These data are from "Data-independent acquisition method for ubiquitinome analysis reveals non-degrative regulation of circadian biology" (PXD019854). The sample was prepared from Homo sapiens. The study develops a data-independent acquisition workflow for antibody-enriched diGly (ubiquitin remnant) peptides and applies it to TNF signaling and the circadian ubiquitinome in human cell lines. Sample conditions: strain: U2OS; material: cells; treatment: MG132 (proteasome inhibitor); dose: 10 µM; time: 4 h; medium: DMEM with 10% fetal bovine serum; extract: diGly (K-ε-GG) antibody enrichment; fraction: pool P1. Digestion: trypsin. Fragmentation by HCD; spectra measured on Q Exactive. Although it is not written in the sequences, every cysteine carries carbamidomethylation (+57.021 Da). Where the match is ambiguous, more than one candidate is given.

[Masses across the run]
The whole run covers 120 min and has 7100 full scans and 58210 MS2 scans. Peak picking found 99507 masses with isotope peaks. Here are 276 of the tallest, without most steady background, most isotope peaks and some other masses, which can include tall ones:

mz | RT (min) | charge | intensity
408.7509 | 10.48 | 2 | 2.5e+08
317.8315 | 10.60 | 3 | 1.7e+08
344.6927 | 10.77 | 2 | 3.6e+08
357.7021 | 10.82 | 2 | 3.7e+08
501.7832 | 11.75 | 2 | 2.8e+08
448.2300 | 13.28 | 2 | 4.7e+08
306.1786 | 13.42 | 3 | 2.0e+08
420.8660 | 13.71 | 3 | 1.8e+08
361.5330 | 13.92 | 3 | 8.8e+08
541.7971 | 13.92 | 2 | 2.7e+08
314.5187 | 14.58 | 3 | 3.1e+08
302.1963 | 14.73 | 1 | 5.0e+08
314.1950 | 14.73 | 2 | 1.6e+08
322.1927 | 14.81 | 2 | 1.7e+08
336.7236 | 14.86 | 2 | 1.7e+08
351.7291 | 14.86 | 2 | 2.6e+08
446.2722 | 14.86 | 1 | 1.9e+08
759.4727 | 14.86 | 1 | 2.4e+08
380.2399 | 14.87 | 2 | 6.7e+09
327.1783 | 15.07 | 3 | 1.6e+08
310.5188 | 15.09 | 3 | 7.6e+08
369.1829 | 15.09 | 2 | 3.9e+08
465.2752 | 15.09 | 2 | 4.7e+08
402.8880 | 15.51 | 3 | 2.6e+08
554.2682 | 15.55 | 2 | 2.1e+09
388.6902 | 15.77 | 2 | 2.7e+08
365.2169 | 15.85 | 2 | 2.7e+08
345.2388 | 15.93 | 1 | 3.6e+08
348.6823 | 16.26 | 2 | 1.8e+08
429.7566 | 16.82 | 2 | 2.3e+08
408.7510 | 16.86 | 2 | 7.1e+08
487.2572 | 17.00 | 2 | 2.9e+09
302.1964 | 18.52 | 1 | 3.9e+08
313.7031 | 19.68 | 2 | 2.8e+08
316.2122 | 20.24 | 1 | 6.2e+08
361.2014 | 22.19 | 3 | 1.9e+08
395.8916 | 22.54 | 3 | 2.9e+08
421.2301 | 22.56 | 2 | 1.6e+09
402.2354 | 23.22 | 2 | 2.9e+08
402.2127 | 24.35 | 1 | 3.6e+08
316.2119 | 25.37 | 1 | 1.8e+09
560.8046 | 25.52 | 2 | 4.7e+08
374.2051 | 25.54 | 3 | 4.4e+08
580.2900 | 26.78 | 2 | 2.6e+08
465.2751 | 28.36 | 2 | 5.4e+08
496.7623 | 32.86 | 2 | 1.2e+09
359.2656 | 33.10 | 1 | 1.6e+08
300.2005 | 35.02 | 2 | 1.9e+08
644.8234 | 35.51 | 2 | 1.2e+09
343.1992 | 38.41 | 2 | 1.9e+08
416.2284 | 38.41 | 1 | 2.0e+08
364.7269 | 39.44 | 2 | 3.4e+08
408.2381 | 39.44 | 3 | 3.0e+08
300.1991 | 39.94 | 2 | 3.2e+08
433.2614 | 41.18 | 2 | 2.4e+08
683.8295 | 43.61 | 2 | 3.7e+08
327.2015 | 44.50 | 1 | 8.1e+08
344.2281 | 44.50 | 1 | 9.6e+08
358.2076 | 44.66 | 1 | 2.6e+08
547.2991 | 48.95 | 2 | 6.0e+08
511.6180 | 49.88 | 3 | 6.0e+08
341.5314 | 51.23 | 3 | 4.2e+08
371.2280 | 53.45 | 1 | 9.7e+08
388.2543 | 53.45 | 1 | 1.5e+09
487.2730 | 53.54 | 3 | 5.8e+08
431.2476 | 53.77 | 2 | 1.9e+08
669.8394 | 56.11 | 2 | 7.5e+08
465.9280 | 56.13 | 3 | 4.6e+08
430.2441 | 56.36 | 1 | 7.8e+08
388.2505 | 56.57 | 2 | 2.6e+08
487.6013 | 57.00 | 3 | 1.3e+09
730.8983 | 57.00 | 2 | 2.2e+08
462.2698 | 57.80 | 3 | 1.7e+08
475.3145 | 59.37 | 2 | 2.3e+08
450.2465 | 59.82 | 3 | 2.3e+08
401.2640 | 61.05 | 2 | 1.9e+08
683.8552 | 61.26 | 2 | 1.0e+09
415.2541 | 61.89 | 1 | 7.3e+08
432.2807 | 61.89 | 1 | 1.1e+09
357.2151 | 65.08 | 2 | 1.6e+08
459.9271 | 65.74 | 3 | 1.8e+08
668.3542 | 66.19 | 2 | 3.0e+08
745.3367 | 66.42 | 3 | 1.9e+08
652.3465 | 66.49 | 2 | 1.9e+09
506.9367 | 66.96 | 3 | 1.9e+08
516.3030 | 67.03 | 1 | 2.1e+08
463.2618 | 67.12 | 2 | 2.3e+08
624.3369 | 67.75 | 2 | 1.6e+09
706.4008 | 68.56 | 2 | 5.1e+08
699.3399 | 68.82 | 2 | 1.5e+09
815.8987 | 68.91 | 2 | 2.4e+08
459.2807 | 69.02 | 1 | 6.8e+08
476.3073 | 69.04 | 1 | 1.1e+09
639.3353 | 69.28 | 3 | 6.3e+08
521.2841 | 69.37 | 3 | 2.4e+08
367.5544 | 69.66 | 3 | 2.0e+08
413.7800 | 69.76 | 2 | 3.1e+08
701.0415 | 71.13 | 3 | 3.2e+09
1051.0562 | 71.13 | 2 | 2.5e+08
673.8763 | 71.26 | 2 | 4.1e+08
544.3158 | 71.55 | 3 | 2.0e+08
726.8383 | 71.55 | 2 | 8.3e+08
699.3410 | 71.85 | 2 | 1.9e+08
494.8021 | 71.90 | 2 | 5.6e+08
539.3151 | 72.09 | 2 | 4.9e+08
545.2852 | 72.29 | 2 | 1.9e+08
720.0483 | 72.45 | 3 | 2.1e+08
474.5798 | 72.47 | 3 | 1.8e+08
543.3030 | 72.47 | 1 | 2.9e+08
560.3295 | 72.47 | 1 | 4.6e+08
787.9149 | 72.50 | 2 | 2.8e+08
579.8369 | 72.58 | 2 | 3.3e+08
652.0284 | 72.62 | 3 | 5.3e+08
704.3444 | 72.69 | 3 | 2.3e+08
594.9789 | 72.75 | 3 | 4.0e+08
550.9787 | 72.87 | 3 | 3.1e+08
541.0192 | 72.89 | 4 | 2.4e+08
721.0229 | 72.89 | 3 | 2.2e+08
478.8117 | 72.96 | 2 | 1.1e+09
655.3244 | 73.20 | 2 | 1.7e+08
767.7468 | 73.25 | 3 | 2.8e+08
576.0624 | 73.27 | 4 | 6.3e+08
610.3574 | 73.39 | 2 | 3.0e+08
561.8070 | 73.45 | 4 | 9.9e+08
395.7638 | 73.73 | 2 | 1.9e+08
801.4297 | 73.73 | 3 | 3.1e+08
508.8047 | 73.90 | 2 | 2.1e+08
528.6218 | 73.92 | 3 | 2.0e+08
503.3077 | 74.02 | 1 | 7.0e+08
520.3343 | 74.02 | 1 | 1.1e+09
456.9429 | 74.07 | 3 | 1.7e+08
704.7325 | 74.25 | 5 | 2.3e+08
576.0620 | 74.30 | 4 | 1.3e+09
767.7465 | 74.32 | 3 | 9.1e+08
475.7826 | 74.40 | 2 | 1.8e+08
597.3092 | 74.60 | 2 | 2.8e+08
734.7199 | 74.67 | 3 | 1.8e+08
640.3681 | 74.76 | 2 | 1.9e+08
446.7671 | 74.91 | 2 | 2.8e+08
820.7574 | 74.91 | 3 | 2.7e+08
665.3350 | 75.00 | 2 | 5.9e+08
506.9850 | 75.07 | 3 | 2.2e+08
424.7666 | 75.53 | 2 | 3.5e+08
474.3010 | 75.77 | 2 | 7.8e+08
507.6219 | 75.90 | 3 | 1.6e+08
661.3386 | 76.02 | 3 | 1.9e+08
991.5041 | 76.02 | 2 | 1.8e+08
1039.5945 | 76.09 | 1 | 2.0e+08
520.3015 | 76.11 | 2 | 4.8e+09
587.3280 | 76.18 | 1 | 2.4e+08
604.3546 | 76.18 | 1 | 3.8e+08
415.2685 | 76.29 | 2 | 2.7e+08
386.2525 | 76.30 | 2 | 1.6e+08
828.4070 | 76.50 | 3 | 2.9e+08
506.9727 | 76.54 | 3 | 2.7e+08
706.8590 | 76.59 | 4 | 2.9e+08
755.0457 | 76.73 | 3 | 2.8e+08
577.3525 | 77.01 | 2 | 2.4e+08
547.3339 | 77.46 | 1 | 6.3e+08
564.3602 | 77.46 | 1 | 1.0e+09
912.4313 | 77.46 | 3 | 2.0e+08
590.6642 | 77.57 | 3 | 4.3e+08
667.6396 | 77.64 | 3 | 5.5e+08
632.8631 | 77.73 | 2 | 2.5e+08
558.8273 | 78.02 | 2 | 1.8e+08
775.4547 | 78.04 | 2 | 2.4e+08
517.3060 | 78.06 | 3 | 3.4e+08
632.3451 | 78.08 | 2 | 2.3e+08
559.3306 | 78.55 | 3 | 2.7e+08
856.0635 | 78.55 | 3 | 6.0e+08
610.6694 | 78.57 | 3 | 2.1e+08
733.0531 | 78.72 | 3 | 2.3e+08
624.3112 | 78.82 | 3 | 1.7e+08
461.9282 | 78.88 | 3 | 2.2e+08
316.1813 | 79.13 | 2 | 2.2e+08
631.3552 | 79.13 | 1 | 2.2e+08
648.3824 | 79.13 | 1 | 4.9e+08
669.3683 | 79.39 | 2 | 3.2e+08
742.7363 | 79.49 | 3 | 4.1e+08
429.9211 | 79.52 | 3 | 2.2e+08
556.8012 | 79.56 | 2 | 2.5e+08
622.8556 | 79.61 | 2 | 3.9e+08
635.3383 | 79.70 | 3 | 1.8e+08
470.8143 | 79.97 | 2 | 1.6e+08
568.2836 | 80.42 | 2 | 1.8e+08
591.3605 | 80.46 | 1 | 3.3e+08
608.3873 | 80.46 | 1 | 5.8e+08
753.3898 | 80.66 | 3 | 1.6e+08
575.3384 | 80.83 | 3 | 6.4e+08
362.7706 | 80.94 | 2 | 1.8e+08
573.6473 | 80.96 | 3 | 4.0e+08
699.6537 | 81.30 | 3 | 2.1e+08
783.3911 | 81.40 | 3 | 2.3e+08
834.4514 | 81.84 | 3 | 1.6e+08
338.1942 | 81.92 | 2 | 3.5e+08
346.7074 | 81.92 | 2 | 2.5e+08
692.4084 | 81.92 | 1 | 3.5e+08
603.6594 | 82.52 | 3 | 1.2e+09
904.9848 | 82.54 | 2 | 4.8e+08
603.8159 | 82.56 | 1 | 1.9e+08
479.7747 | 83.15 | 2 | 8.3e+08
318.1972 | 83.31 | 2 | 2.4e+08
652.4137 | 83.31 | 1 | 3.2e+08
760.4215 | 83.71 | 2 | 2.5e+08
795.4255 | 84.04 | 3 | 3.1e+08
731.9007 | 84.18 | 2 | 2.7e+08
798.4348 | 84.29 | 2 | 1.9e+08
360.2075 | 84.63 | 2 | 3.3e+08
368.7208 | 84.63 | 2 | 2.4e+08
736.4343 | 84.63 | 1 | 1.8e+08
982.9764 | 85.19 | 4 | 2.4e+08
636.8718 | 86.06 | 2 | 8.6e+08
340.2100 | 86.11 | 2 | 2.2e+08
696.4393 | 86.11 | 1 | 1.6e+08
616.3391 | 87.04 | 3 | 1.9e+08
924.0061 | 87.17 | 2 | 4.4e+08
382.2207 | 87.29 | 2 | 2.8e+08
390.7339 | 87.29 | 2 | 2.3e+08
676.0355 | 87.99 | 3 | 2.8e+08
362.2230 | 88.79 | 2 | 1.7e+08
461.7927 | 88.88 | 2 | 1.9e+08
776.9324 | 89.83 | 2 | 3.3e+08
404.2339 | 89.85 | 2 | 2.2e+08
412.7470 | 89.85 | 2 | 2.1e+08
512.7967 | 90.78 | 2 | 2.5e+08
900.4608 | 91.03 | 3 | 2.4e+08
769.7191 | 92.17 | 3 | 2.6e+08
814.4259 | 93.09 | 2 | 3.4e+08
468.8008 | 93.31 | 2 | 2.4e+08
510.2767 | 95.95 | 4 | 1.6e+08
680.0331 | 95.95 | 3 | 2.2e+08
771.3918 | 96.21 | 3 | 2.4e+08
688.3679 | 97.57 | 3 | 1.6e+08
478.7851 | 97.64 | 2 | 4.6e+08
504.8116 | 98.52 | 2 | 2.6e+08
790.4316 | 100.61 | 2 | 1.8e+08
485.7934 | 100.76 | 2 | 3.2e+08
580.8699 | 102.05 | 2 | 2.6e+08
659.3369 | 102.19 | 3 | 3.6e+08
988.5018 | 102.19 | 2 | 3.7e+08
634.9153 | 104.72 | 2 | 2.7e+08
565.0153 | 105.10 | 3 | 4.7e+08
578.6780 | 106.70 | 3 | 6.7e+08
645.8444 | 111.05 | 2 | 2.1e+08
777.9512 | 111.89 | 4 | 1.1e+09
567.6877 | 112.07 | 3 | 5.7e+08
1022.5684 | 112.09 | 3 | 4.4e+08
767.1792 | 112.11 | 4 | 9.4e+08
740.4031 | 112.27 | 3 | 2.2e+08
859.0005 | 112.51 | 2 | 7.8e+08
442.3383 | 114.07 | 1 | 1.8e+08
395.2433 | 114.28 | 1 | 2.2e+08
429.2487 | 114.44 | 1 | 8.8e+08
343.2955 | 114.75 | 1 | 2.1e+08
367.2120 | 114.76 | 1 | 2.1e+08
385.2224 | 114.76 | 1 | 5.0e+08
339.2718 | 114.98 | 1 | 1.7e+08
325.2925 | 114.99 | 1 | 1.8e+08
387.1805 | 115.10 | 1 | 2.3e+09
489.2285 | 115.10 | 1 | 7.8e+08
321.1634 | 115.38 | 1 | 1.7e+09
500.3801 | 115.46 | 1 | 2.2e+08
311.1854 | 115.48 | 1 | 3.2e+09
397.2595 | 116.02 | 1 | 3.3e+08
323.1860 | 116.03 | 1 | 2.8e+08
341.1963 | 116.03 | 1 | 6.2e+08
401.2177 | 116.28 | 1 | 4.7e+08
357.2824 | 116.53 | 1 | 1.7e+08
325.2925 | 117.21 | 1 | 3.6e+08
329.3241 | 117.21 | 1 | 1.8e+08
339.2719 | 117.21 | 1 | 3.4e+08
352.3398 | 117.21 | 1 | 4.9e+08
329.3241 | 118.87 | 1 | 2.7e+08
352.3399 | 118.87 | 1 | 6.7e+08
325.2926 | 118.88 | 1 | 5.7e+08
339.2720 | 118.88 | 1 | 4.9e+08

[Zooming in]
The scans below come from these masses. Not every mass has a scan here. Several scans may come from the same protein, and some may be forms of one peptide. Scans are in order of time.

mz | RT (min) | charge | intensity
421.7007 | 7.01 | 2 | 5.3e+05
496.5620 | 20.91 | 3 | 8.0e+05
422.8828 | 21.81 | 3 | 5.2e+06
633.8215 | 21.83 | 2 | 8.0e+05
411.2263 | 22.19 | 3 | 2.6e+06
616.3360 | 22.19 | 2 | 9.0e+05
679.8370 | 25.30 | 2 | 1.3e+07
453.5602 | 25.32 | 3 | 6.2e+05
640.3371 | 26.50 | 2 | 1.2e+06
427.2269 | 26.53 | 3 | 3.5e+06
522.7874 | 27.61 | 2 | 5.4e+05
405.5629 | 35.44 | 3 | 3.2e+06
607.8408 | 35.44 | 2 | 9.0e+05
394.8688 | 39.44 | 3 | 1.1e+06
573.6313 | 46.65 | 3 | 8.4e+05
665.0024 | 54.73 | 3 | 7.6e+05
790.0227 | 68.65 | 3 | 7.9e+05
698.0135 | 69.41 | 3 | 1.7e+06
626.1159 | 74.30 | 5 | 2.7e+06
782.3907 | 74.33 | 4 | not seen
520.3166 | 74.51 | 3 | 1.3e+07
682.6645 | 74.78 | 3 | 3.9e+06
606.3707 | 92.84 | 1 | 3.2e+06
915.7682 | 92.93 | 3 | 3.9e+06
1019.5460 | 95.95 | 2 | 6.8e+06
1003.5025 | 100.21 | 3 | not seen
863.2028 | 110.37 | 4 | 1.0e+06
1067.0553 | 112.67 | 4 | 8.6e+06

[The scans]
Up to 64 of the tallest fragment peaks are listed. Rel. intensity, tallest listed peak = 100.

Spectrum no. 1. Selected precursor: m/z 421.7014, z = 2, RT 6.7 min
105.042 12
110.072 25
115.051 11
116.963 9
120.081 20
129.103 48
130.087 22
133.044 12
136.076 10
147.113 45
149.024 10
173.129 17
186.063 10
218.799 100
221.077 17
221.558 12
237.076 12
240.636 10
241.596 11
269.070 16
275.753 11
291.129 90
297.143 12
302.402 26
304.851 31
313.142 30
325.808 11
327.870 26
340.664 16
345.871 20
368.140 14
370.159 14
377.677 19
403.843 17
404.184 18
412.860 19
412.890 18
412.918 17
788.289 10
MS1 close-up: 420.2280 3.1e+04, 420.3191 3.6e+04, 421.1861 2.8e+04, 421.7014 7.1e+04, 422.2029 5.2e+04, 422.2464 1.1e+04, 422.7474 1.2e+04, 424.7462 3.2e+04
Shortlist: unknown

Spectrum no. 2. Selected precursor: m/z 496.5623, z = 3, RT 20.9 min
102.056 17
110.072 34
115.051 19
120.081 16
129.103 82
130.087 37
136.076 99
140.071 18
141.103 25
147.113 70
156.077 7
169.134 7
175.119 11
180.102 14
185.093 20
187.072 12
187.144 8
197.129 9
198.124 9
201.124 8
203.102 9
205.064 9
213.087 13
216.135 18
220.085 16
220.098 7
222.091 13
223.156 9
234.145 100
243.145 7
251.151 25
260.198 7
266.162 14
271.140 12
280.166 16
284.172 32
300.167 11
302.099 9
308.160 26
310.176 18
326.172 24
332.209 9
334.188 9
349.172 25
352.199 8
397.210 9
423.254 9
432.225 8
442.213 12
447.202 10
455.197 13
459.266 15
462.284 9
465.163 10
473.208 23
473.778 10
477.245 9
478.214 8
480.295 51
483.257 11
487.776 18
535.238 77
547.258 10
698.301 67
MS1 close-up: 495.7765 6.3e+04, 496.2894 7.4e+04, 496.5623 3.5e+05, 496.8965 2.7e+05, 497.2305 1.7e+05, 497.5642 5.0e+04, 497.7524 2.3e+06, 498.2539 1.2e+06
Shortlist:
* ETLM(ox)GK(gg)YGEDSK, 0.99
Interpreted peaks: 234.145 is y_2, 136.076 is imm. Y, 129.103 is y_1-H2O, 535.238 is y_5, 147.113 is y_1, 698.301 is y_6, 130.087 is y_1-NH3, 349.172 is y_3, 326.172 is b_3-H2O, 473.208 is b_4-H2O, 216.135 is y_2-H2O, 102.056 is a_1, 213.087 is b_2-H2O, 187.072 is internal GE, 300.167 is internal GK(gg), 465.163 is internal YGED, 447.202 is internal M(ox)GK(gg), 205.064 is internal M(ox)G, 302.099 is internal GED, 203.102 is a_2, 478.214 is y_4

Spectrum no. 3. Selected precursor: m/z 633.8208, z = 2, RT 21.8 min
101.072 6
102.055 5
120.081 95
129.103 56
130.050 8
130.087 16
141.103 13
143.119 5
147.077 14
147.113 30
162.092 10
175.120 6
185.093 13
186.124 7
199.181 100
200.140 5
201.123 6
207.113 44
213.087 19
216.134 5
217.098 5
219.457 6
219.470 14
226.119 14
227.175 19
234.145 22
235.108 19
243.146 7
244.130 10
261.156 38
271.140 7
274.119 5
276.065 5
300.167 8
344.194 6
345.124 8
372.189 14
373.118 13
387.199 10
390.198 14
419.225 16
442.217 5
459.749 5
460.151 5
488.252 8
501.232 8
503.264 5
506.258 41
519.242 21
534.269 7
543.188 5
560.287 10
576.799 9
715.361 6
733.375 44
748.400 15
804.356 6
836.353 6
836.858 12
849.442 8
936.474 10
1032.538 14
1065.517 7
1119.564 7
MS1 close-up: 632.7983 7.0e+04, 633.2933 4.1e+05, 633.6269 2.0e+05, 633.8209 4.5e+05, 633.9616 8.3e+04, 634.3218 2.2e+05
Shortlist:
* FSGK(gg)TLEENK, 0.99
Interpreted peaks: 120.081 is imm. F, 129.103 is y_1-H2O, 733.375 is y_6, 207.113 is a_2, 261.156 is y_2, 147.113 is y_1, 519.242 is y_4, 235.108 is b_2, 130.087 is y_1-NH3, 748.400 is b_6, 390.198 is y_3, 1032.538 is y_8, 372.189 is y_3-H2O, 560.287 is y_9 2+, 387.199 is internal SGK(gg), 244.130 is y_2-NH3, 501.232 is y_4-H2O, 300.167 is internal GK(gg), 243.146 is y_2-H2O, 534.269 is b_4, 1119.564 is y_9, 715.361 is y_6-H2O, 344.194 is internal K(gg)T, 217.098 is b_2-H2O, 102.055 is imm. E, 274.119 is b_3-H2O

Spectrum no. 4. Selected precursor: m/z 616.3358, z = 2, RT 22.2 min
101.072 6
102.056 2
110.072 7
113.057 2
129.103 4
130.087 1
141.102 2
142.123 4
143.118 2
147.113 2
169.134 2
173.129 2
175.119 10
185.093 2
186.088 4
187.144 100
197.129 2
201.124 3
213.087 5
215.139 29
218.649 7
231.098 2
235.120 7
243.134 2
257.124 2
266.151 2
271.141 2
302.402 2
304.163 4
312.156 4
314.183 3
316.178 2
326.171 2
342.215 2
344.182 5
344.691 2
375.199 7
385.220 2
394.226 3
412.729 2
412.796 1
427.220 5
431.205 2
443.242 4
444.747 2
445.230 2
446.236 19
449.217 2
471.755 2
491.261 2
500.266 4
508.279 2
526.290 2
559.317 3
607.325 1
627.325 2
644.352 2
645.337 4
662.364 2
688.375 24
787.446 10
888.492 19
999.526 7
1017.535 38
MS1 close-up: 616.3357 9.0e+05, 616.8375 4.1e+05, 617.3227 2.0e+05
Shortlist:
* TIETVK(gg)AAER, 0.99
Interpreted peaks: 187.144 is a_2, 1017.535 is y_8, 215.139 is b_2, 688.375 is y_5, 888.492 is y_7, 446.236 is y_4, 787.446 is y_6, 175.119 is y_1, 375.199 is y_3, 999.526 is y_8-H2O, 344.182 is b_3, 427.220 is b_4-H2O, 213.087 is internal ET-H2O, 304.163 is y_2, 500.266 is y_8-H2O 2+, 314.183 is internal K(gg)A, 201.124 is internal TV, 394.226 is y_6 2+, 243.134 is internal IE, 173.129 is internal TV-CO, 197.129 is b_2-H2O, 231.098 is internal ET, 102.056 is imm. E, 444.747 is y_7 2+, 326.171 is b_3-H2O, 344.691 is y_5 2+, 526.290 is b_5-H2O, 445.230 is b_4, 385.220 is y_6-H2O 2+, 342.215 is internal VK(gg)

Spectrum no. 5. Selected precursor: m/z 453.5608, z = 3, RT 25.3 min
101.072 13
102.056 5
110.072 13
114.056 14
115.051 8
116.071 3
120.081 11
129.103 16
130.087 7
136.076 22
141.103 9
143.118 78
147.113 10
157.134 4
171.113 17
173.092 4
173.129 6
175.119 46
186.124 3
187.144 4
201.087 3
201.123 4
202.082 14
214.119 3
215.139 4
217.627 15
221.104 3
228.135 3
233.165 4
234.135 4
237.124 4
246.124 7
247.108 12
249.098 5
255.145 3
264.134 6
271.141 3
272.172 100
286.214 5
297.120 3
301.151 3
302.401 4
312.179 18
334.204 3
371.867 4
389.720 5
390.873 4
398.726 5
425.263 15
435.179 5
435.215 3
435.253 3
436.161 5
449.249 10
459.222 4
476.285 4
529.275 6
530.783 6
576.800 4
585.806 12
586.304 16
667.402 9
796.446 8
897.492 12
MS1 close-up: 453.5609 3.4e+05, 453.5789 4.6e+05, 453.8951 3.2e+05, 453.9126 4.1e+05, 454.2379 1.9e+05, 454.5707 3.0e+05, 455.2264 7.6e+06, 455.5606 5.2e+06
Shortlist:
* (ac)-ASNVTNK(gg)TDPR, 0.90
Interpreted peaks: 272.172 is y_2, 175.119 is y_1, 114.056 is b_1, 173.092 is a_2, 459.222 is internal K(gg)TD, 297.120 is b_3-H2O, 301.151 is internal SNV, 255.145 is y_2-NH3, 201.087 is b_2

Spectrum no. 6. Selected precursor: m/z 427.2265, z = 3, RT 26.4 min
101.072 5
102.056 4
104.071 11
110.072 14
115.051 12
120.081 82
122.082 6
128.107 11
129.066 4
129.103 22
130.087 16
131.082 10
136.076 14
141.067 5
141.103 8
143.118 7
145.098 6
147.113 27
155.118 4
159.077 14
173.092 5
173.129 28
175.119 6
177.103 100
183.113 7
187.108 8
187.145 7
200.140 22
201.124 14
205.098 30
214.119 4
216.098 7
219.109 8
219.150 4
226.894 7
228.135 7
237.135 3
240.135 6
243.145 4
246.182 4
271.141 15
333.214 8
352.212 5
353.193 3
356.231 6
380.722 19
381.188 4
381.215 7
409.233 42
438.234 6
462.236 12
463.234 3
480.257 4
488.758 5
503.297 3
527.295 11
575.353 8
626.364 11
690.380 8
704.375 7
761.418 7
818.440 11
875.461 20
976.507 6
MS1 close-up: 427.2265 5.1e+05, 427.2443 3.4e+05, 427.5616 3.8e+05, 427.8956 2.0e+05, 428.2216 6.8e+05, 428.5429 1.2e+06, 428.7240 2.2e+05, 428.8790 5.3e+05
Shortlist:
* GFVTGGADK(gg)SVK, 0.99
Interpreted peaks: 177.103 is a_2, 120.081 is imm. F, 205.098 is b_2, 173.129 is internal VT-CO, 147.113 is y_1, 129.103 is y_1-H2O, 875.461 is y_8, 130.087 is y_1-NH3, 159.077 is internal TG, 201.124 is internal VT, 115.051 is internal GG, 462.236 is b_5, 818.440 is y_7, 131.082 is internal TG-CO, 690.380 is y_5, 575.353 is y_4, 187.108 is internal SV, 333.214 is y_3, 183.113 is internal VT-H2O, 381.215 is y_6 2+, 761.418 is y_6, 216.098 is internal TGG, 976.507 is y_9, 438.234 is y_8 2+, 488.758 is y_9 2+, 141.067 is internal TG-H2O, 101.072 is internal GA-CO, 246.182 is y_2, 129.066 is internal GA

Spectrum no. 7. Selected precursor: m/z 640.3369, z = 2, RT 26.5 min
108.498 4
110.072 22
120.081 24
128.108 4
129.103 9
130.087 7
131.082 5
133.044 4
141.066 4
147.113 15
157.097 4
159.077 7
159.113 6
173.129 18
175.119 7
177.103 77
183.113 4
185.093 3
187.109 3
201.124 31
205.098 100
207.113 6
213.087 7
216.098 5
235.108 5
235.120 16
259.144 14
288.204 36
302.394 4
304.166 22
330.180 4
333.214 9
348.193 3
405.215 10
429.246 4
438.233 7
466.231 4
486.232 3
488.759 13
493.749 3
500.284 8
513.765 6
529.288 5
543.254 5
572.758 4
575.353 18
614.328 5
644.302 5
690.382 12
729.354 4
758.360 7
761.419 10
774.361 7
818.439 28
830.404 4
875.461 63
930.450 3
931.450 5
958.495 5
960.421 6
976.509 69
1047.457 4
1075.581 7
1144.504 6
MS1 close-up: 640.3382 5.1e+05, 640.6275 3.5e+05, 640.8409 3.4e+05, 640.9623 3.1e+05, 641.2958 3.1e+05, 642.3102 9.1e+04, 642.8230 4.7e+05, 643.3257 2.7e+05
The same neutral mass as scan 6, in a different charge state and at about the same time. Recurring here: scan 6's y_4, y_5, y_6, y_7, y_8, y_8 2+, y_9 and y_9 2+.
Shortlist:
* GFVTGGADK(gg)SVK, 0.99
Interpreted peaks: 205.098 is b_2, 177.103 is a_2, 976.509 is y_9, 875.461 is y_8, 201.124 is internal VT, 818.439 is y_7, 120.081 is imm. F, 304.166 is b_3, 173.129 is internal VT-CO, 575.353 is y_4, 147.113 is y_1, 488.759 is y_9 2+, 690.382 is y_5, 405.215 is b_4, 761.419 is y_6, 129.103 is y_1-H2O, 333.214 is y_3, 159.077 is internal TG, 1075.581 is y_10, 438.233 is y_8 2+, 130.087 is y_1-NH3, 159.113 is internal SV-CO, 529.288 is y_10-H2O 2+, 958.495 is y_9-H2O, 216.098 is internal TGG, 131.082 is internal TG-CO, 330.180 is internal K(gg)S, 183.113 is internal VT-H2O, 141.066 is internal TG-H2O, 429.246 is internal K(gg)SV, 187.109 is internal SV, 348.193 is internal FVT, 486.232 is internal GADK(gg)

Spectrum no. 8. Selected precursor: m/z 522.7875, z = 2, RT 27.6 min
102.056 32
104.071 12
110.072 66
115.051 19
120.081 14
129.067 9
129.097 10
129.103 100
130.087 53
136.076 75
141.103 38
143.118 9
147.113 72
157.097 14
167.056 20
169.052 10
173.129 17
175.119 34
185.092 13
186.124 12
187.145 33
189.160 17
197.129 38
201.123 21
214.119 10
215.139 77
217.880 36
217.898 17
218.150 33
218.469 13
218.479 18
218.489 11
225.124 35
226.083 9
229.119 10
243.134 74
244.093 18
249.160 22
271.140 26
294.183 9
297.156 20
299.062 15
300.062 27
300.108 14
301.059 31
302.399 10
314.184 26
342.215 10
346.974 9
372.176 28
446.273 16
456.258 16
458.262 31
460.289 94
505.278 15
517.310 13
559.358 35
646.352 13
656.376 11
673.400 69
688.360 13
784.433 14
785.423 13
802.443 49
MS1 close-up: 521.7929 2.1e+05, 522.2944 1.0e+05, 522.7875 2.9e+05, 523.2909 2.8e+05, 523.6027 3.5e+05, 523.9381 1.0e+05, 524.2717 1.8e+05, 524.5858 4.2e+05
Shortlist:
* ELENVK(gg)AK, 0.99
Interpreted peaks: 129.103 is y_1-H2O, 460.289 is y_3, 215.139 is a_2, 243.134 is b_2, 147.113 is y_1, 673.400 is y_5, 130.087 is y_1-NH3, 802.443 is y_6, 559.358 is y_4, 225.124 is b_2-H2O, 218.150 is y_2, 102.056 is a_1, 372.176 is b_3, 314.184 is internal K(gg)A, 201.123 is y_2-NH3, 244.093 is internal EN, 456.258 is internal NVK(gg), 784.433 is y_6-H2O, 785.423 is y_6-NH3, 186.124 is internal NV-CO, 656.376 is y_5-NH3, 342.215 is internal VK(gg), 214.119 is internal NV, 226.083 is internal EN-H2O

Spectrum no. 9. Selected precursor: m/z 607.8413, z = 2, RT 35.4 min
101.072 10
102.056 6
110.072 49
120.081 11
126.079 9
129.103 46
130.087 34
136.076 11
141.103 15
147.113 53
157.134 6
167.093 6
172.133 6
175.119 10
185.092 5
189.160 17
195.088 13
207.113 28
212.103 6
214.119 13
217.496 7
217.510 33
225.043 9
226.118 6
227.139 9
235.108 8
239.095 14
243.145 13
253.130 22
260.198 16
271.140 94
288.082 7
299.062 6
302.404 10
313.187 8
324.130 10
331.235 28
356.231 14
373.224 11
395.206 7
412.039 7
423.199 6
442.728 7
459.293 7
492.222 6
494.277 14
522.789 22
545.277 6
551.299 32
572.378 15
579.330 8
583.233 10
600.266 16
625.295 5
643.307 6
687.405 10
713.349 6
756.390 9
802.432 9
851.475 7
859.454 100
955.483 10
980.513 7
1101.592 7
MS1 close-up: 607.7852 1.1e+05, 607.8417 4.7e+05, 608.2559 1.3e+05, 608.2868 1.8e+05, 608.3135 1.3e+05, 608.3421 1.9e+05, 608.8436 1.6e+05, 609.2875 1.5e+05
Shortlist:
* LK(gg)GDDLQAIK, 0.99
Interpreted peaks: 859.454 is y_8, 147.113 is y_1, 129.103 is y_1-H2O, 130.087 is y_1-NH3, 551.299 is y_9 2+, 331.235 is y_3, 260.198 is y_2, 572.378 is y_5, 356.231 is b_2, 101.072 is imm. Q, 687.405 is y_6, 955.483 is b_8, 802.432 is y_7, 756.390 is b_6, 313.187 is internal LQA, 459.293 is y_4, 288.082 is internal GDD, 442.728 is b_7 2+, 1101.592 is y_9, 643.307 is b_5, 625.295 is b_5-H2O

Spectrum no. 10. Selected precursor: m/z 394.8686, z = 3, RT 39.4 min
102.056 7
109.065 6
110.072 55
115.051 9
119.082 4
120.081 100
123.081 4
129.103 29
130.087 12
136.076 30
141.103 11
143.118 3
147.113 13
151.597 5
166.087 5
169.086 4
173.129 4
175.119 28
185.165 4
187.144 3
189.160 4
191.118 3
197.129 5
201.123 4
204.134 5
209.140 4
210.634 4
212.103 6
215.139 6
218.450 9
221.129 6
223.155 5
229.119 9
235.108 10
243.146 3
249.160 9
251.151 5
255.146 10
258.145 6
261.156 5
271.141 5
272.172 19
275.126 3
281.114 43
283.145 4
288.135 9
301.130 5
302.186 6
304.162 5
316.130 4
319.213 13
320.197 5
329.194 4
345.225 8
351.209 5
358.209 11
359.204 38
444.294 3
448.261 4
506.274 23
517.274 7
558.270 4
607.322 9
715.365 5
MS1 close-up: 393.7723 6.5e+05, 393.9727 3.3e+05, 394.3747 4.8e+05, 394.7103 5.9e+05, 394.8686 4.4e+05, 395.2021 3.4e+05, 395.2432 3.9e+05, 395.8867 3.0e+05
Shortlist:
* EGFK(gg)TFSPR, 0.99
Interpreted peaks: 120.081 is imm. F, 359.204 is y_3, 175.119 is y_1, 506.274 is y_4, 272.172 is y_2, 255.146 is y_2-NH3, 607.322 is y_5, 102.056 is a_1, 304.162 is y_5 2+, 316.130 is b_3-H2O, 558.270 is b_4-H2O

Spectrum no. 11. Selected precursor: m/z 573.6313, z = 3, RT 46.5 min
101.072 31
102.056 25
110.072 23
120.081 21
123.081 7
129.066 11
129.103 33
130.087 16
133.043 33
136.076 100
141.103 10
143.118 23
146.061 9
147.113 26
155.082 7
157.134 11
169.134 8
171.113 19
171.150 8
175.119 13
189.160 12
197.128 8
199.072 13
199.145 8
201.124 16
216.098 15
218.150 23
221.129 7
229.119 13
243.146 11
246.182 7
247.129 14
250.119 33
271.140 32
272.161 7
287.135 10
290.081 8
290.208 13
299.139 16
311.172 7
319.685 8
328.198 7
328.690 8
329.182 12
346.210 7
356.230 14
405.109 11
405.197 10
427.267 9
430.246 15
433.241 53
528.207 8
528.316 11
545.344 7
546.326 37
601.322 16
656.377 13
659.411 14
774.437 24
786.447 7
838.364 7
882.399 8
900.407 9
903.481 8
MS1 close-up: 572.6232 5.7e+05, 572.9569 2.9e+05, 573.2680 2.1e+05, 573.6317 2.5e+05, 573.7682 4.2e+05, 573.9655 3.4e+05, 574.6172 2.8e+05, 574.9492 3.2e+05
Shortlist:
* LK(gg)ATQCEDLLSQAK, 0.99
Interpreted peaks: 433.241 is y_4, 546.326 is y_5, 133.043 is imm. C(cam), 129.103 is y_1-H2O, 101.072 is imm. Q, 147.113 is y_1, 102.056 is imm. E, 774.437 is y_7, 218.150 is y_2, 201.124 is y_2-NH3, 130.087 is y_1-NH3, 356.230 is b_2, 659.411 is y_6, 656.377 is b_5, 329.182 is y_3-NH3, 405.109 is internal CED, 528.316 is b_4, 287.135 is internal SQA, 427.267 is b_3, 319.685 is b_5-H2O 2+, 328.690 is b_5 2+, 903.481 is y_8, 346.210 is y_3, 328.198 is y_3-H2O

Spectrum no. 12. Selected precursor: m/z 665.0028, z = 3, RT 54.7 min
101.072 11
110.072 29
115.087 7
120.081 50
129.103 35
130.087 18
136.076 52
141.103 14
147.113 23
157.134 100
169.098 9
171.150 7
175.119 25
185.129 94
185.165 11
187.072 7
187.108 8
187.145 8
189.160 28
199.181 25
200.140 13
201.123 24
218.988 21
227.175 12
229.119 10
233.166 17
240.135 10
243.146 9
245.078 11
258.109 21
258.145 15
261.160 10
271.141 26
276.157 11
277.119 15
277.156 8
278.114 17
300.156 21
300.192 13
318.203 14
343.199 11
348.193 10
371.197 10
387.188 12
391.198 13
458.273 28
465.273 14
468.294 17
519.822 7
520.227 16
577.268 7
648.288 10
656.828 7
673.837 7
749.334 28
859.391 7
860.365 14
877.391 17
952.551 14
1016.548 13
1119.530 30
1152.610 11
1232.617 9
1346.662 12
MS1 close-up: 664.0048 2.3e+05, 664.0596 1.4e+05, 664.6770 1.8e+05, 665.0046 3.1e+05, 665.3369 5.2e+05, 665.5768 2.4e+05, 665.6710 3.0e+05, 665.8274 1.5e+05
Shortlist:
* LAADLYNIK(gg)QTQDEEK, 0.99
Interpreted peaks: 157.134 is a_2, 185.129 is b_2, 136.076 is imm. Y, 129.103 is y_1-H2O, 1119.530 is y_8, 749.334 is y_6, 201.123 is internal DL-CO, 147.113 is y_1, 258.109 is internal AAD, 300.156 is internal ADL, 130.087 is y_1-NH3, 278.114 is internal YN, 877.391 is y_7, 520.227 is y_4, 258.145 is y_2-H2O, 860.365 is y_7-NH3, 391.198 is internal LYN, 387.188 is y_3-H2O, 1346.662 is y_10, 101.072 is imm. Q, 343.199 is a_4, 276.157 is y_2, 245.078 is internal DE, 371.197 is b_4, 648.288 is y_5, 229.119 is internal DL, 1232.617 is y_9, 277.156 is internal LY, 673.837 is y_10 2+, 859.391 is y_7-H2O, 187.072 is internal AD

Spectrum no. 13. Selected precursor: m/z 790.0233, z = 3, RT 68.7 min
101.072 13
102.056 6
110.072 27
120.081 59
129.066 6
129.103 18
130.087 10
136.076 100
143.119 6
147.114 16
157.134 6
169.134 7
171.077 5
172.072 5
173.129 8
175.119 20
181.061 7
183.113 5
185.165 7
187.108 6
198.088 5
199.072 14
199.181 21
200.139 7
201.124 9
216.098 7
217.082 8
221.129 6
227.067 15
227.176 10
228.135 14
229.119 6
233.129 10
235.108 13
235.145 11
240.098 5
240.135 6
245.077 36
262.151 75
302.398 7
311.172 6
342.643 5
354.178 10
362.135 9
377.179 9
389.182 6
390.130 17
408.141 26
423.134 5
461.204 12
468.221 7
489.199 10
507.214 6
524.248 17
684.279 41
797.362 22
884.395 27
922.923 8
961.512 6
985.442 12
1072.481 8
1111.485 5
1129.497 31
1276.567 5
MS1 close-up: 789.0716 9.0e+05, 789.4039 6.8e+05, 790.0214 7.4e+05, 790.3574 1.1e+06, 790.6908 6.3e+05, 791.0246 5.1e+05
Shortlist:
* EDYVQK(gg)NTFGSTSLCFDSR, 0.99
Interpreted peaks: 136.076 is imm. Y, 262.151 is y_2, 120.081 is imm. F, 684.279 is y_5, 245.077 is b_2, 1129.497 is y_10, 884.395 is y_7, 408.141 is b_3, 797.362 is y_6, 175.119 is y_1, 524.248 is y_4, 390.130 is b_3-H2O, 227.067 is b_2-H2O, 228.135 is internal VQ, 101.072 is imm. Q, 985.442 is y_8, 489.199 is b_4-H2O, 377.179 is y_3, 201.124 is internal SL, 1072.481 is y_9, 173.129 is internal SL-CO, 217.082 is a_2, 200.139 is internal VQ-CO, 216.098 is internal NT, 507.214 is b_4, 102.056 is a_1, 342.643 is y_5 2+, 1276.567 is y_11, 1111.485 is y_10-H2O, 198.088 is internal NT-H2O, 183.113 is internal SL-H2O, 423.134 is internal CFD

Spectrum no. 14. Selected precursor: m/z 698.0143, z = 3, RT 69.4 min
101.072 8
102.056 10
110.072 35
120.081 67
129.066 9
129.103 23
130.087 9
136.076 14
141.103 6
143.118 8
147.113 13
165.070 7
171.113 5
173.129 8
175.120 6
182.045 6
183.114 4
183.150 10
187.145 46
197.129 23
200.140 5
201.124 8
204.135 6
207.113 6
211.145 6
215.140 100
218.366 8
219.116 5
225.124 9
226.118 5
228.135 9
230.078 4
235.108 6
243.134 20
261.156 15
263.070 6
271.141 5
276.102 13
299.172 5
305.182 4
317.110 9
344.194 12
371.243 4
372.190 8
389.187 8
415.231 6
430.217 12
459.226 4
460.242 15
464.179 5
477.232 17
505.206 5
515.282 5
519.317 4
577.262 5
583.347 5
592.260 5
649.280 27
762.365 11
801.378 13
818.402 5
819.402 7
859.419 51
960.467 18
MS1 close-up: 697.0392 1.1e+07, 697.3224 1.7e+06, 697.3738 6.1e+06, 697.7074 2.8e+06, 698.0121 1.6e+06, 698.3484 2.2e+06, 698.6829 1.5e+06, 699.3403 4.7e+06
Shortlist:
* EIFSDNLAK(gg)TPLGDSENK, 0.99
Interpreted peaks: 215.140 is a_2, 120.081 is imm. F, 859.419 is y_8, 649.280 is y_6, 129.103 is y_1-H2O, 243.134 is b_2, 960.467 is y_9, 477.232 is b_4, 261.156 is y_2, 801.378 is b_7-H2O, 147.113 is y_1, 430.217 is y_8 2+, 344.194 is internal K(gg)T, 762.365 is y_7, 183.150 is internal PL-CO, 102.056 is a_1, 225.124 is b_2-H2O, 228.135 is internal NL, 130.087 is y_1-NH3, 317.110 is internal SDN, 372.190 is b_3-H2O, 143.118 is internal LG-CO, 207.113 is internal FS-CO, 415.231 is internal AK(gg)T, 211.145 is internal PL, 235.108 is internal FS, 171.113 is internal LG, 200.140 is internal NL-CO, 592.260 is b_5, 464.179 is internal FSDN, 299.172 is internal NLA, 230.078 is internal DN, 459.226 is b_4-H2O

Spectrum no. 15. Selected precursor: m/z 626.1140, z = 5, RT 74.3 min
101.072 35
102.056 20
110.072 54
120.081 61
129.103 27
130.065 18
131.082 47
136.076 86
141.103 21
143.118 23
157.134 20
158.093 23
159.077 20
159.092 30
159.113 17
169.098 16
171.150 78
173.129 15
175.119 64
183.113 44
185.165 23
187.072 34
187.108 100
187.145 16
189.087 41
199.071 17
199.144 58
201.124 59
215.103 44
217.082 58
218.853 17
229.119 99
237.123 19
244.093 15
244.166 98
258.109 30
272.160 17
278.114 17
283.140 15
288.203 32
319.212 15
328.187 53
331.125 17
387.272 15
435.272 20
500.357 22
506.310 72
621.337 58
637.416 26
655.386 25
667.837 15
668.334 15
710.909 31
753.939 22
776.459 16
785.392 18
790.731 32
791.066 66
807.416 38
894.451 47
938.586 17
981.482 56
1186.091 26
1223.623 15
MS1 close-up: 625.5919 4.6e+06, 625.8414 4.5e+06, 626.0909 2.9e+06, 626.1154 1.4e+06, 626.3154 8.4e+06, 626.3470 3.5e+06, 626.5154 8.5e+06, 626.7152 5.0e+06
Shortlist:
* IDVVSENPGQTHFHTIQK(gg)SSWDAFIR, 0.90
Interpreted peaks: 229.119 is b_2, 506.310 is y_4, 791.066 is y_19 3+ iso1, 175.119 is y_1, 120.081 is imm. F, 201.124 is a_2, 621.337 is y_5, 981.482 is y_8, 110.072 is imm. H, 328.187 is b_3, 894.451 is y_7, 807.416 is y_6, 101.072 is imm. Q, 288.203 is y_2, 790.731 is y_19 3+, 159.092 is imm. W, 158.093 is y_1-NH3, 102.056 is imm. E, 435.272 is y_3, 331.125 is internal SEN, 283.140 is internal PGQ, 1223.623 is y_9

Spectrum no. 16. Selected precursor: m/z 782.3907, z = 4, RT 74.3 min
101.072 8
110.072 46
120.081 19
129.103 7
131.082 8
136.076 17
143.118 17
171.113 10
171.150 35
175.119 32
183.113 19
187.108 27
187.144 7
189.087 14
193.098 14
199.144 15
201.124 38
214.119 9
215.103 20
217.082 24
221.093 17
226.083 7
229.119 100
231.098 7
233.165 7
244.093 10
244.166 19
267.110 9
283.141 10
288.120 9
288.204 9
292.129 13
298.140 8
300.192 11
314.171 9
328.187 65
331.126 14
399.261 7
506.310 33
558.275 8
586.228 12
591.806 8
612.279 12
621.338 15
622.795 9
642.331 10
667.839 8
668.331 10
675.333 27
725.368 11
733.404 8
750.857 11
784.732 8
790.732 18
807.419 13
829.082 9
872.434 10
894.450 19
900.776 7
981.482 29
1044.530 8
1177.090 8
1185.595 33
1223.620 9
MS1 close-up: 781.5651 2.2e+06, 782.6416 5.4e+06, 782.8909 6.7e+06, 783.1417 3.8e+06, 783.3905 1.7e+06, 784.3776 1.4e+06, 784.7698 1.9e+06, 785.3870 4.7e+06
Same neutral mass as scan 15, in a different charge state and at about the same time. Shared peaks include that scan's y_2, y_4, y_5, y_6, y_7, y_8, y_9 and y_19 3+.
Shortlist:
* IDVVSENPGQTHFHTIQK(gg)SSWDAFIR, 0.99
Interpreted peaks: 229.119 is b_2, 328.187 is b_3, 110.072 is imm. H, 201.124 is a_2, 171.150 is internal VV-CO, 506.310 is y_4, 1185.595 is y_19 2+, 175.119 is y_1, 981.482 is y_8, 187.108 is internal VS, 217.082 is internal SE, 215.103 is internal DV, 120.081 is imm. F, 894.450 is y_7, 790.732 is y_19 3+, 199.144 is internal VV, 621.338 is y_5, 331.126 is internal SEN, 189.087 is internal SE-CO, 807.419 is y_6, 725.368 is y_24 4+, 300.192 is a_3, 244.093 is internal EN, 283.141 is internal PGQ, 314.171 is internal DVV, 1223.620 is y_9, 288.204 is y_2, 101.072 is imm. Q, 1177.090 is y_19-NH3 2+, 1044.530 is y_16 2+, 900.776 is y_22 3+, 226.083 is internal EN-H2O

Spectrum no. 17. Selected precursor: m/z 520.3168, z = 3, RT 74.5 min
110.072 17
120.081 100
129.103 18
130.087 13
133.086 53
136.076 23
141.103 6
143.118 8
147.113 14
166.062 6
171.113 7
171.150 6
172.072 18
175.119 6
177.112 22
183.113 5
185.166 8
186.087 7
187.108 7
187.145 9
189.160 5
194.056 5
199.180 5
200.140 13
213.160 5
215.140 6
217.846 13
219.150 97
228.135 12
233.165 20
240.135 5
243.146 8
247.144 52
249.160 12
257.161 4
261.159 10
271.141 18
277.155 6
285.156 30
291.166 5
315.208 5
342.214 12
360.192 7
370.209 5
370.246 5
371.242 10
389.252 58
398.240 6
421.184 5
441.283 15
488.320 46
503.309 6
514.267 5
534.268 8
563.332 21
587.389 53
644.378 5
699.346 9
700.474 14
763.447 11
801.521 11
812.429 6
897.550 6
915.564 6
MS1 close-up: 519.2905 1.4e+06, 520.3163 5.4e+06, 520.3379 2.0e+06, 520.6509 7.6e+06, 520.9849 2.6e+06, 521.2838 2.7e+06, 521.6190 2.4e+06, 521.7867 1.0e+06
Shortlist:
* VFIGNLNTLVVK(gg)K, 0.99
Interpreted peaks: 120.081 is imm. F, 219.150 is a_2, 389.252 is y_2, 587.389 is y_4, 247.144 is b_2, 488.320 is y_3, 285.156 is internal IGN, 563.332 is y_9-NH3 2+, 233.165 is internal FI-CO, 129.103 is y_1-H2O, 172.072 is internal GN, 441.283 is internal VVK(gg), 147.113 is y_1, 700.474 is y_5, 200.140 is internal NL-CO, 130.087 is y_1-NH3, 228.135 is internal NL, 342.214 is internal VK(gg), 801.521 is y_6, 261.159 is internal FI, 371.242 is y_2-H2O, 187.145 is internal TL-CO, 185.166 is internal LV-CO, 143.118 is internal IG-CO, 171.113 is internal IG, 897.550 is y_7-H2O, 398.240 is internal IGNL, 915.564 is y_7, 215.140 is internal TL, 213.160 is internal LV, 514.267 is b_5-NH3, 644.378 is b_6

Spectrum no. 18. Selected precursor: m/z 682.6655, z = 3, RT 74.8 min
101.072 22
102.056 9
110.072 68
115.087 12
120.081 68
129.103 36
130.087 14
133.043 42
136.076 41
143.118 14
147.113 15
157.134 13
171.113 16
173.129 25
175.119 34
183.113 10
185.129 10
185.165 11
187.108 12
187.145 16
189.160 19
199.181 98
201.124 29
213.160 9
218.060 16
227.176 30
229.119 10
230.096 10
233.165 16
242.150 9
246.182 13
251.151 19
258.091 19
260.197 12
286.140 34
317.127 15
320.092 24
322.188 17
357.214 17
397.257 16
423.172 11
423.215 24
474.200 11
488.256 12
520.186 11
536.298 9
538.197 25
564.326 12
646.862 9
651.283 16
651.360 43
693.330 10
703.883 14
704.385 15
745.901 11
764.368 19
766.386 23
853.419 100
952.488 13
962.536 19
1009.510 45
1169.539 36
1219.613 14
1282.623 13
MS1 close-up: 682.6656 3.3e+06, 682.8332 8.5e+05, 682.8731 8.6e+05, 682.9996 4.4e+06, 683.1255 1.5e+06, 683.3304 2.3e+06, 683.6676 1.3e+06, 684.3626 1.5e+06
Shortlist:
* ILDGM(ox)FAICGVSDSK(gg)FR, 0.99
Interpreted peaks: 853.419 is y_6, 199.181 is a_2, 120.081 is imm. F, 1009.510 is y_8, 651.360 is y_4, 133.043 is imm. C(cam), 1169.539 is y_9, 175.119 is y_1, 286.140 is internal LDG, 227.176 is b_2, 320.092 is internal DGM(ox), 766.386 is y_5, 764.368 is b_7, 322.188 is y_2, 317.127 is internal CGV, 1282.623 is y_10, 952.488 is y_7, 564.326 is y_3, 423.172 is internal GM(ox)FA, 693.330 is b_6

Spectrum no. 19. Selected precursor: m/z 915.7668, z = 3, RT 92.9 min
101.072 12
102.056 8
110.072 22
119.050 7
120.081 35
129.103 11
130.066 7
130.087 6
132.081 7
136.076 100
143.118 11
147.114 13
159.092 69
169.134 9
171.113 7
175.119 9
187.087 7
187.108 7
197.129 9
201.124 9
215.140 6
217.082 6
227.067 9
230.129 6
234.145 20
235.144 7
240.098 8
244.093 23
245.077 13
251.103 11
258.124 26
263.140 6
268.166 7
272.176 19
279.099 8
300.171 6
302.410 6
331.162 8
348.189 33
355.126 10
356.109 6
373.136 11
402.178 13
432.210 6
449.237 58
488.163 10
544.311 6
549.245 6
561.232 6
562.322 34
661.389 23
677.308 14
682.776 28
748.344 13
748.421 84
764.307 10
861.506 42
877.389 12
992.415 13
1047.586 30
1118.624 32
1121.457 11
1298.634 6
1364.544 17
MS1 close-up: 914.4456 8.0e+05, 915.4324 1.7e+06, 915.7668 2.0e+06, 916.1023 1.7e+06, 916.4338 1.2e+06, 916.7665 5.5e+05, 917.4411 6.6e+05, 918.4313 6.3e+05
Shortlist:
* TYHFQAEDEQDYVAWISVLTNSK selected as M+1, 0.99
Interpreted peaks: 136.076 is imm. Y, 748.421 is y_7, 159.092 is imm. W, 449.237 is y_4, 861.506 is y_8, 120.081 is imm. F, 562.322 is y_5, 348.189 is y_3, 1118.624 is y_10, 1047.586 is y_9, 682.776 is b_11 2+, 258.124 is internal AW, 244.093 is internal QD, 661.389 is y_6, 110.072 is imm. H, 234.145 is y_2, 272.176 is internal WI-CO, 1364.544 is b_11, 677.308 is b_5, 402.178 is b_3, 748.344 is b_6, 245.077 is internal ED, 992.415 is b_8, 147.114 is y_1, 877.389 is b_7, 101.072 is imm. Q, 129.103 is y_1-H2O, 1121.457 is b_9, 373.136 is internal DEQ, 251.103 is internal DY-CO, 143.118 is internal VA-CO, 355.126 is internal DEQ-H2O, 764.307 is b_12 2+, 488.163 is internal DEQD, 197.129 is internal LT-H2O, 227.067 is internal ED-H2O, 201.124 is internal IS, 102.056 is imm. E, 331.162 is y_3-NH3, 279.099 is internal DY, 235.144 is internal YV-CO, 171.113 is internal VA, 187.108 is internal SV, 300.171 is internal WI, 217.082 is internal ED-CO, 432.210 is y_4-NH3, 215.140 is internal LT, 263.140 is internal YV, 561.232 is b_9 2+, 130.087 is y_1-NH3, 230.129 is internal AW-CO, 549.245 is b_4, 544.311 is y_5-H2O

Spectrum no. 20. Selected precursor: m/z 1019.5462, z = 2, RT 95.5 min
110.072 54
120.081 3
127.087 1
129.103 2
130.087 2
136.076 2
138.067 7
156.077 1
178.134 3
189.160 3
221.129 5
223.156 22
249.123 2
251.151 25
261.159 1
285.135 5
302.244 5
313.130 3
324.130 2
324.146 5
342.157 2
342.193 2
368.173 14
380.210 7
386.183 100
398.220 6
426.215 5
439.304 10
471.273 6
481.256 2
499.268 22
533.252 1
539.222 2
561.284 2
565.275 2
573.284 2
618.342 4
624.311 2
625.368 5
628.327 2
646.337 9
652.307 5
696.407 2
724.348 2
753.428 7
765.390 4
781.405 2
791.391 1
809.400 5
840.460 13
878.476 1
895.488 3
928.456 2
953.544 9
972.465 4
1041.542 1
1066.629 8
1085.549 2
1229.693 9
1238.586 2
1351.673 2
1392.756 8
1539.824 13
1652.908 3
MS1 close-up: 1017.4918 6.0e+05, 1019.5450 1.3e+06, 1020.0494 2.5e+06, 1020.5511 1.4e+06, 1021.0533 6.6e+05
Shortlist: unidentified

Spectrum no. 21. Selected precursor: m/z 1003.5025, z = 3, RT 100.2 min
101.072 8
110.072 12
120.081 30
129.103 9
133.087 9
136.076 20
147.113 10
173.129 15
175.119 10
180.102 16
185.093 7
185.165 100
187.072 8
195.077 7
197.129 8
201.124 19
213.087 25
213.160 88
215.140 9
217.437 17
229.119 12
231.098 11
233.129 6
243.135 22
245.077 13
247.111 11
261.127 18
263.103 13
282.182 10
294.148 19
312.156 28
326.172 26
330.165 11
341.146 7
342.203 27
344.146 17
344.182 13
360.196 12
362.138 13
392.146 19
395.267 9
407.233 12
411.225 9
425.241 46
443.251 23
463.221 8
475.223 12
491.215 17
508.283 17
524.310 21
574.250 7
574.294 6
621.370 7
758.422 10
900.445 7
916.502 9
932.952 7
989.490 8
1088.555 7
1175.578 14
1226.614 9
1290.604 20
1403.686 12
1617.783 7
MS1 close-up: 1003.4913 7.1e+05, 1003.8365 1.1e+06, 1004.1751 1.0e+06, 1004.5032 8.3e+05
Shortlist:
* VLETVFDEVIM(ox)VDVLDSGDSAHLTLM(ox)K, 0.99
Interpreted peaks: 185.165 is a_2, 213.160 is b_2, 425.241 is b_4-H2O, 120.081 is imm. F, 312.156 is internal ETV-H2O, 342.203 is b_3, 326.172 is internal LET-H2O, 213.087 is internal ET-H2O, 443.251 is b_4, 243.135 is internal LE, 524.310 is b_5-H2O, 1290.604 is y_12, 294.148 is y_2, 392.146 is internal FDE, 201.124 is internal TV, 261.127 is internal IM(ox), 491.215 is internal VFDE, 508.283 is y_4, 344.146 is internal DEV, 173.129 is internal TV-CO, 1175.578 is y_11, 245.077 is internal DE, 263.103 is internal FD, 362.138 is internal M(ox)VD, 344.182 is internal LET, 110.072 is imm. H, 407.233 is y_3, 360.196 is internal VIM(ox), 1403.686 is y_13, 229.119 is internal EV, 475.223 is internal IM(ox)VD, 231.098 is internal ET, 247.111 is internal M(ox)V, 330.165 is internal ETV, 147.113 is y_1, 758.422 is y_6, 129.103 is y_1-H2O, 215.140 is internal LT, 916.502 is y_8, 463.221 is internal TVFD, 197.129 is internal LT-H2O, 1617.783 is y_15, 621.370 is y_5

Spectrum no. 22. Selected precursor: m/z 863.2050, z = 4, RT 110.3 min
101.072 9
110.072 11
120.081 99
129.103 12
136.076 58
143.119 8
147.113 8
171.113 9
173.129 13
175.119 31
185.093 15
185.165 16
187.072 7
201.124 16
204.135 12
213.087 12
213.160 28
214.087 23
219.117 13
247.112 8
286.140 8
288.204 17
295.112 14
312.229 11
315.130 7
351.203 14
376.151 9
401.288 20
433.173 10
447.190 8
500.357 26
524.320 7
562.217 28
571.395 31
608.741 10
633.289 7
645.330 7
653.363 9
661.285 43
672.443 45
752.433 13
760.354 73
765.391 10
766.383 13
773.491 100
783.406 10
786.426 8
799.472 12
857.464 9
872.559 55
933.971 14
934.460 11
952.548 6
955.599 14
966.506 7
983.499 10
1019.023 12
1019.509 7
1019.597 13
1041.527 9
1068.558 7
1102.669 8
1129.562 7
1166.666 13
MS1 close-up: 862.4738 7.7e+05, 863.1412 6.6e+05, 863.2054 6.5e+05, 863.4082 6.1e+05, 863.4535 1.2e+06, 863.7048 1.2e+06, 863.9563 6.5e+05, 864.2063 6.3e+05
Shortlist: unknown

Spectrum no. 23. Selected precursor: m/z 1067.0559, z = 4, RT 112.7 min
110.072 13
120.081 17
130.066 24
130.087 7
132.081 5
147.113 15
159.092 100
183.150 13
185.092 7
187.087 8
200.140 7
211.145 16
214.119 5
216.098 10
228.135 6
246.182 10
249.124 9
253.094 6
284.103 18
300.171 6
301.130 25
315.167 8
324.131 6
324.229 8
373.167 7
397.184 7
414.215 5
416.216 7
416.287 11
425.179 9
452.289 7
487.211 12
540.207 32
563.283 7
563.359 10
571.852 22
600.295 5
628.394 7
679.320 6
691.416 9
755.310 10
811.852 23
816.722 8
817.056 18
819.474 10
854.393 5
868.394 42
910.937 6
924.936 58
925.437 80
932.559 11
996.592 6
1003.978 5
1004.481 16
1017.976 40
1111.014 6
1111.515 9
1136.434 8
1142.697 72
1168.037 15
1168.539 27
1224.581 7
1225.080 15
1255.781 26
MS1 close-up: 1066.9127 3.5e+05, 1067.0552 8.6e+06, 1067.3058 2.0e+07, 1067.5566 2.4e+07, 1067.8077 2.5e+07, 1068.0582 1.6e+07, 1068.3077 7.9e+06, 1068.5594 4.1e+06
Shortlist:
* SEAHDPNM(ox)THPEFLILWWNIFTTNVLPLLQQFGLVK, 0.99
Interpreted peaks: 159.092 is imm. W, 925.437 is b_16 2+ iso1, 1142.697 is y_10, 924.936 is b_16 2+, 868.394 is b_15 2+, 1017.976 is b_17 2+, 540.207 is b_5, 1168.539 is b_19 2+ iso1, 1255.781 is y_11, 301.130 is internal WN, 811.852 is b_14 2+, 571.852 is y_10 2+, 817.056 is b_20 3+ iso1, 120.081 is imm. F, 211.145 is internal LP, 1225.080 is b_20 2+ iso1, 1168.037 is b_19 2+, 147.113 is y_1, 183.150 is internal LP-CO, 110.072 is imm. H, 487.211 is internal WWN, 932.559 is y_8, 416.287 is y_4, 246.182 is y_2, 216.098 is internal TN, 819.474 is y_7, 563.359 is y_5, 755.310 is b_13 2+, 691.416 is y_6, 1111.515 is b_18 2+ iso1, 425.179 is b_4, 249.124 is internal FT, 315.167 is internal TNV, 324.229 is internal LPL, 816.722 is b_20 3+, 628.394 is y_11 2+, 416.216 is internal TTNV, 200.140 is internal NI-CO, 130.087 is y_1-NH3, 1224.581 is b_20 2+, 452.289 is internal PLLQ, 397.184 is a_4, 373.167 is internal WW, 228.135 is internal NI, 253.094 is internal HD, 1111.014 is b_18 2+, 300.171 is internal LW, 324.131 is internal AHD, 414.215 is internal WNI, 214.119 is internal NV, 600.295 is internal LWWN

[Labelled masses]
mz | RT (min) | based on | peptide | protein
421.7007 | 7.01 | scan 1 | unlabelled | -
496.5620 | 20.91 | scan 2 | ETLM(ox)GK(gg)YGEDSK | HARS1
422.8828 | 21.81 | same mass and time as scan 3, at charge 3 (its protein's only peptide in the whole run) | FSGK(gg)TLEENK | PPIE (rests on one peptide)
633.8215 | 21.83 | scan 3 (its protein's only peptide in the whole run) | FSGK(gg)TLEENK | PPIE (rests on one peptide)
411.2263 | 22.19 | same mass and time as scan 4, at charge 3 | TIETVK(gg)AAER | WDR3
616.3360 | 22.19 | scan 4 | TIETVK(gg)AAER | WDR3
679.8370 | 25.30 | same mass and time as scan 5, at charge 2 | (ac)-ASNVTNK(gg)TDPR | HNRNPC
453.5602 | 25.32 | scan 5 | (ac)-ASNVTNK(gg)TDPR | HNRNPC
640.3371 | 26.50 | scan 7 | GFVTGGADK(gg)SVK | WDR3
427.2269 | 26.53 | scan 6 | GFVTGGADK(gg)SVK | WDR3
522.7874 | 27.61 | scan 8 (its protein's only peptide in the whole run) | ELENVK(gg)AK | UACA (rests on one peptide)
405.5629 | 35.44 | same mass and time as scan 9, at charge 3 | LK(gg)GDDLQAIK | HNRNPC (or a close relative)
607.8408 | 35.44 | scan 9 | LK(gg)GDDLQAIK | HNRNPC (or a close relative)
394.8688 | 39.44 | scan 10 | EGFK(gg)TFSPR | EXPH5
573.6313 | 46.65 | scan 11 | LK(gg)ATQCEDLLSQAK | ASAP1
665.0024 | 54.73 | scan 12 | LAADLYNIK(gg)QTQDEEK | ASAP1
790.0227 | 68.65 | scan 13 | EDYVQK(gg)NTFGSTSLCFDSR | EXPH5
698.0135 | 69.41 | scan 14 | EIFSDNLAK(gg)TPLGDSENK | EXPH5
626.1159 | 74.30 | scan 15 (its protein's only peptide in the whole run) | IDVVSENPGQTHFHTIQK(gg)SSWDAFIR | FBXL3 (rests on one peptide)
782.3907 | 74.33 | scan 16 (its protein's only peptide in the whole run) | IDVVSENPGQTHFHTIQK(gg)SSWDAFIR | FBXL3 (rests on one peptide)
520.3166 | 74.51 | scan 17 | VFIGNLNTLVVK(gg)K | HNRNPC (or a close relative)
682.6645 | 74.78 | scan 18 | ILDGM(ox)FAICGVSDSK(gg)FR | HARS1
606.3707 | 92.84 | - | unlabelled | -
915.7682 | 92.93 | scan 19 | TYHFQAEDEQDYVAWISVLTNSK selected as M+1 | ASAP1
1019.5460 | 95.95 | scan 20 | unlabelled | -
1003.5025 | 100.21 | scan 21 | VLETVFDEVIM(ox)VDVLDSGDSAHLTLM(ox)K | GYG1
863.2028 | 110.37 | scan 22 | unlabelled | -
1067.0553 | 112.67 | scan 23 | SEAHDPNM(ox)THPEFLILWWNIFTTNVLPLLQQFGLVK | GYG1

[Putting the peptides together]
- Scans 2 and 18: 2 peptides of Histidine--tRNA ligase, cytoplasmic (HARS1, P12081). These scans cover residues 101-112 and 216-232 of its 509 residues.
- Scans 4, 6 and 7: 2 peptides of WD repeat-containing protein 3 (WDR3, Q9UNX4). These scans cover residues 510-521 and 750-759 of its 943 residues.
- Scans 5, 9 and 17: 3 peptides of Heterogeneous nuclear ribonucleoproteins C1/C2 (HNRNPC, P07910). These scans cover residues 2-12, 18-30 and 188-197 of its 306 residues. 2 of the peptides could also come from a close relative.
- Scans 10, 13 and 14: 3 peptides of Exophilin-5 (EXPH5, Q8NEV8). These scans cover residues 282-290, 308-326 and 1365-1382 of its 1989 residues.
- Scans 11, 12 and 19: 3 peptides of Arf-GAP with SH3 domain, ANK repeat and PH domain-containing protein 1 (ASAP1, Q9ULH1). These scans cover residues 268-283, 393-415 and 680-693 of its 1129 residues.
- Scans 21 and 23: 2 peptides of Glycogenin-1 (GYG1, P46976). These scans cover residues 50-76 and 233-268 of its 350 residues.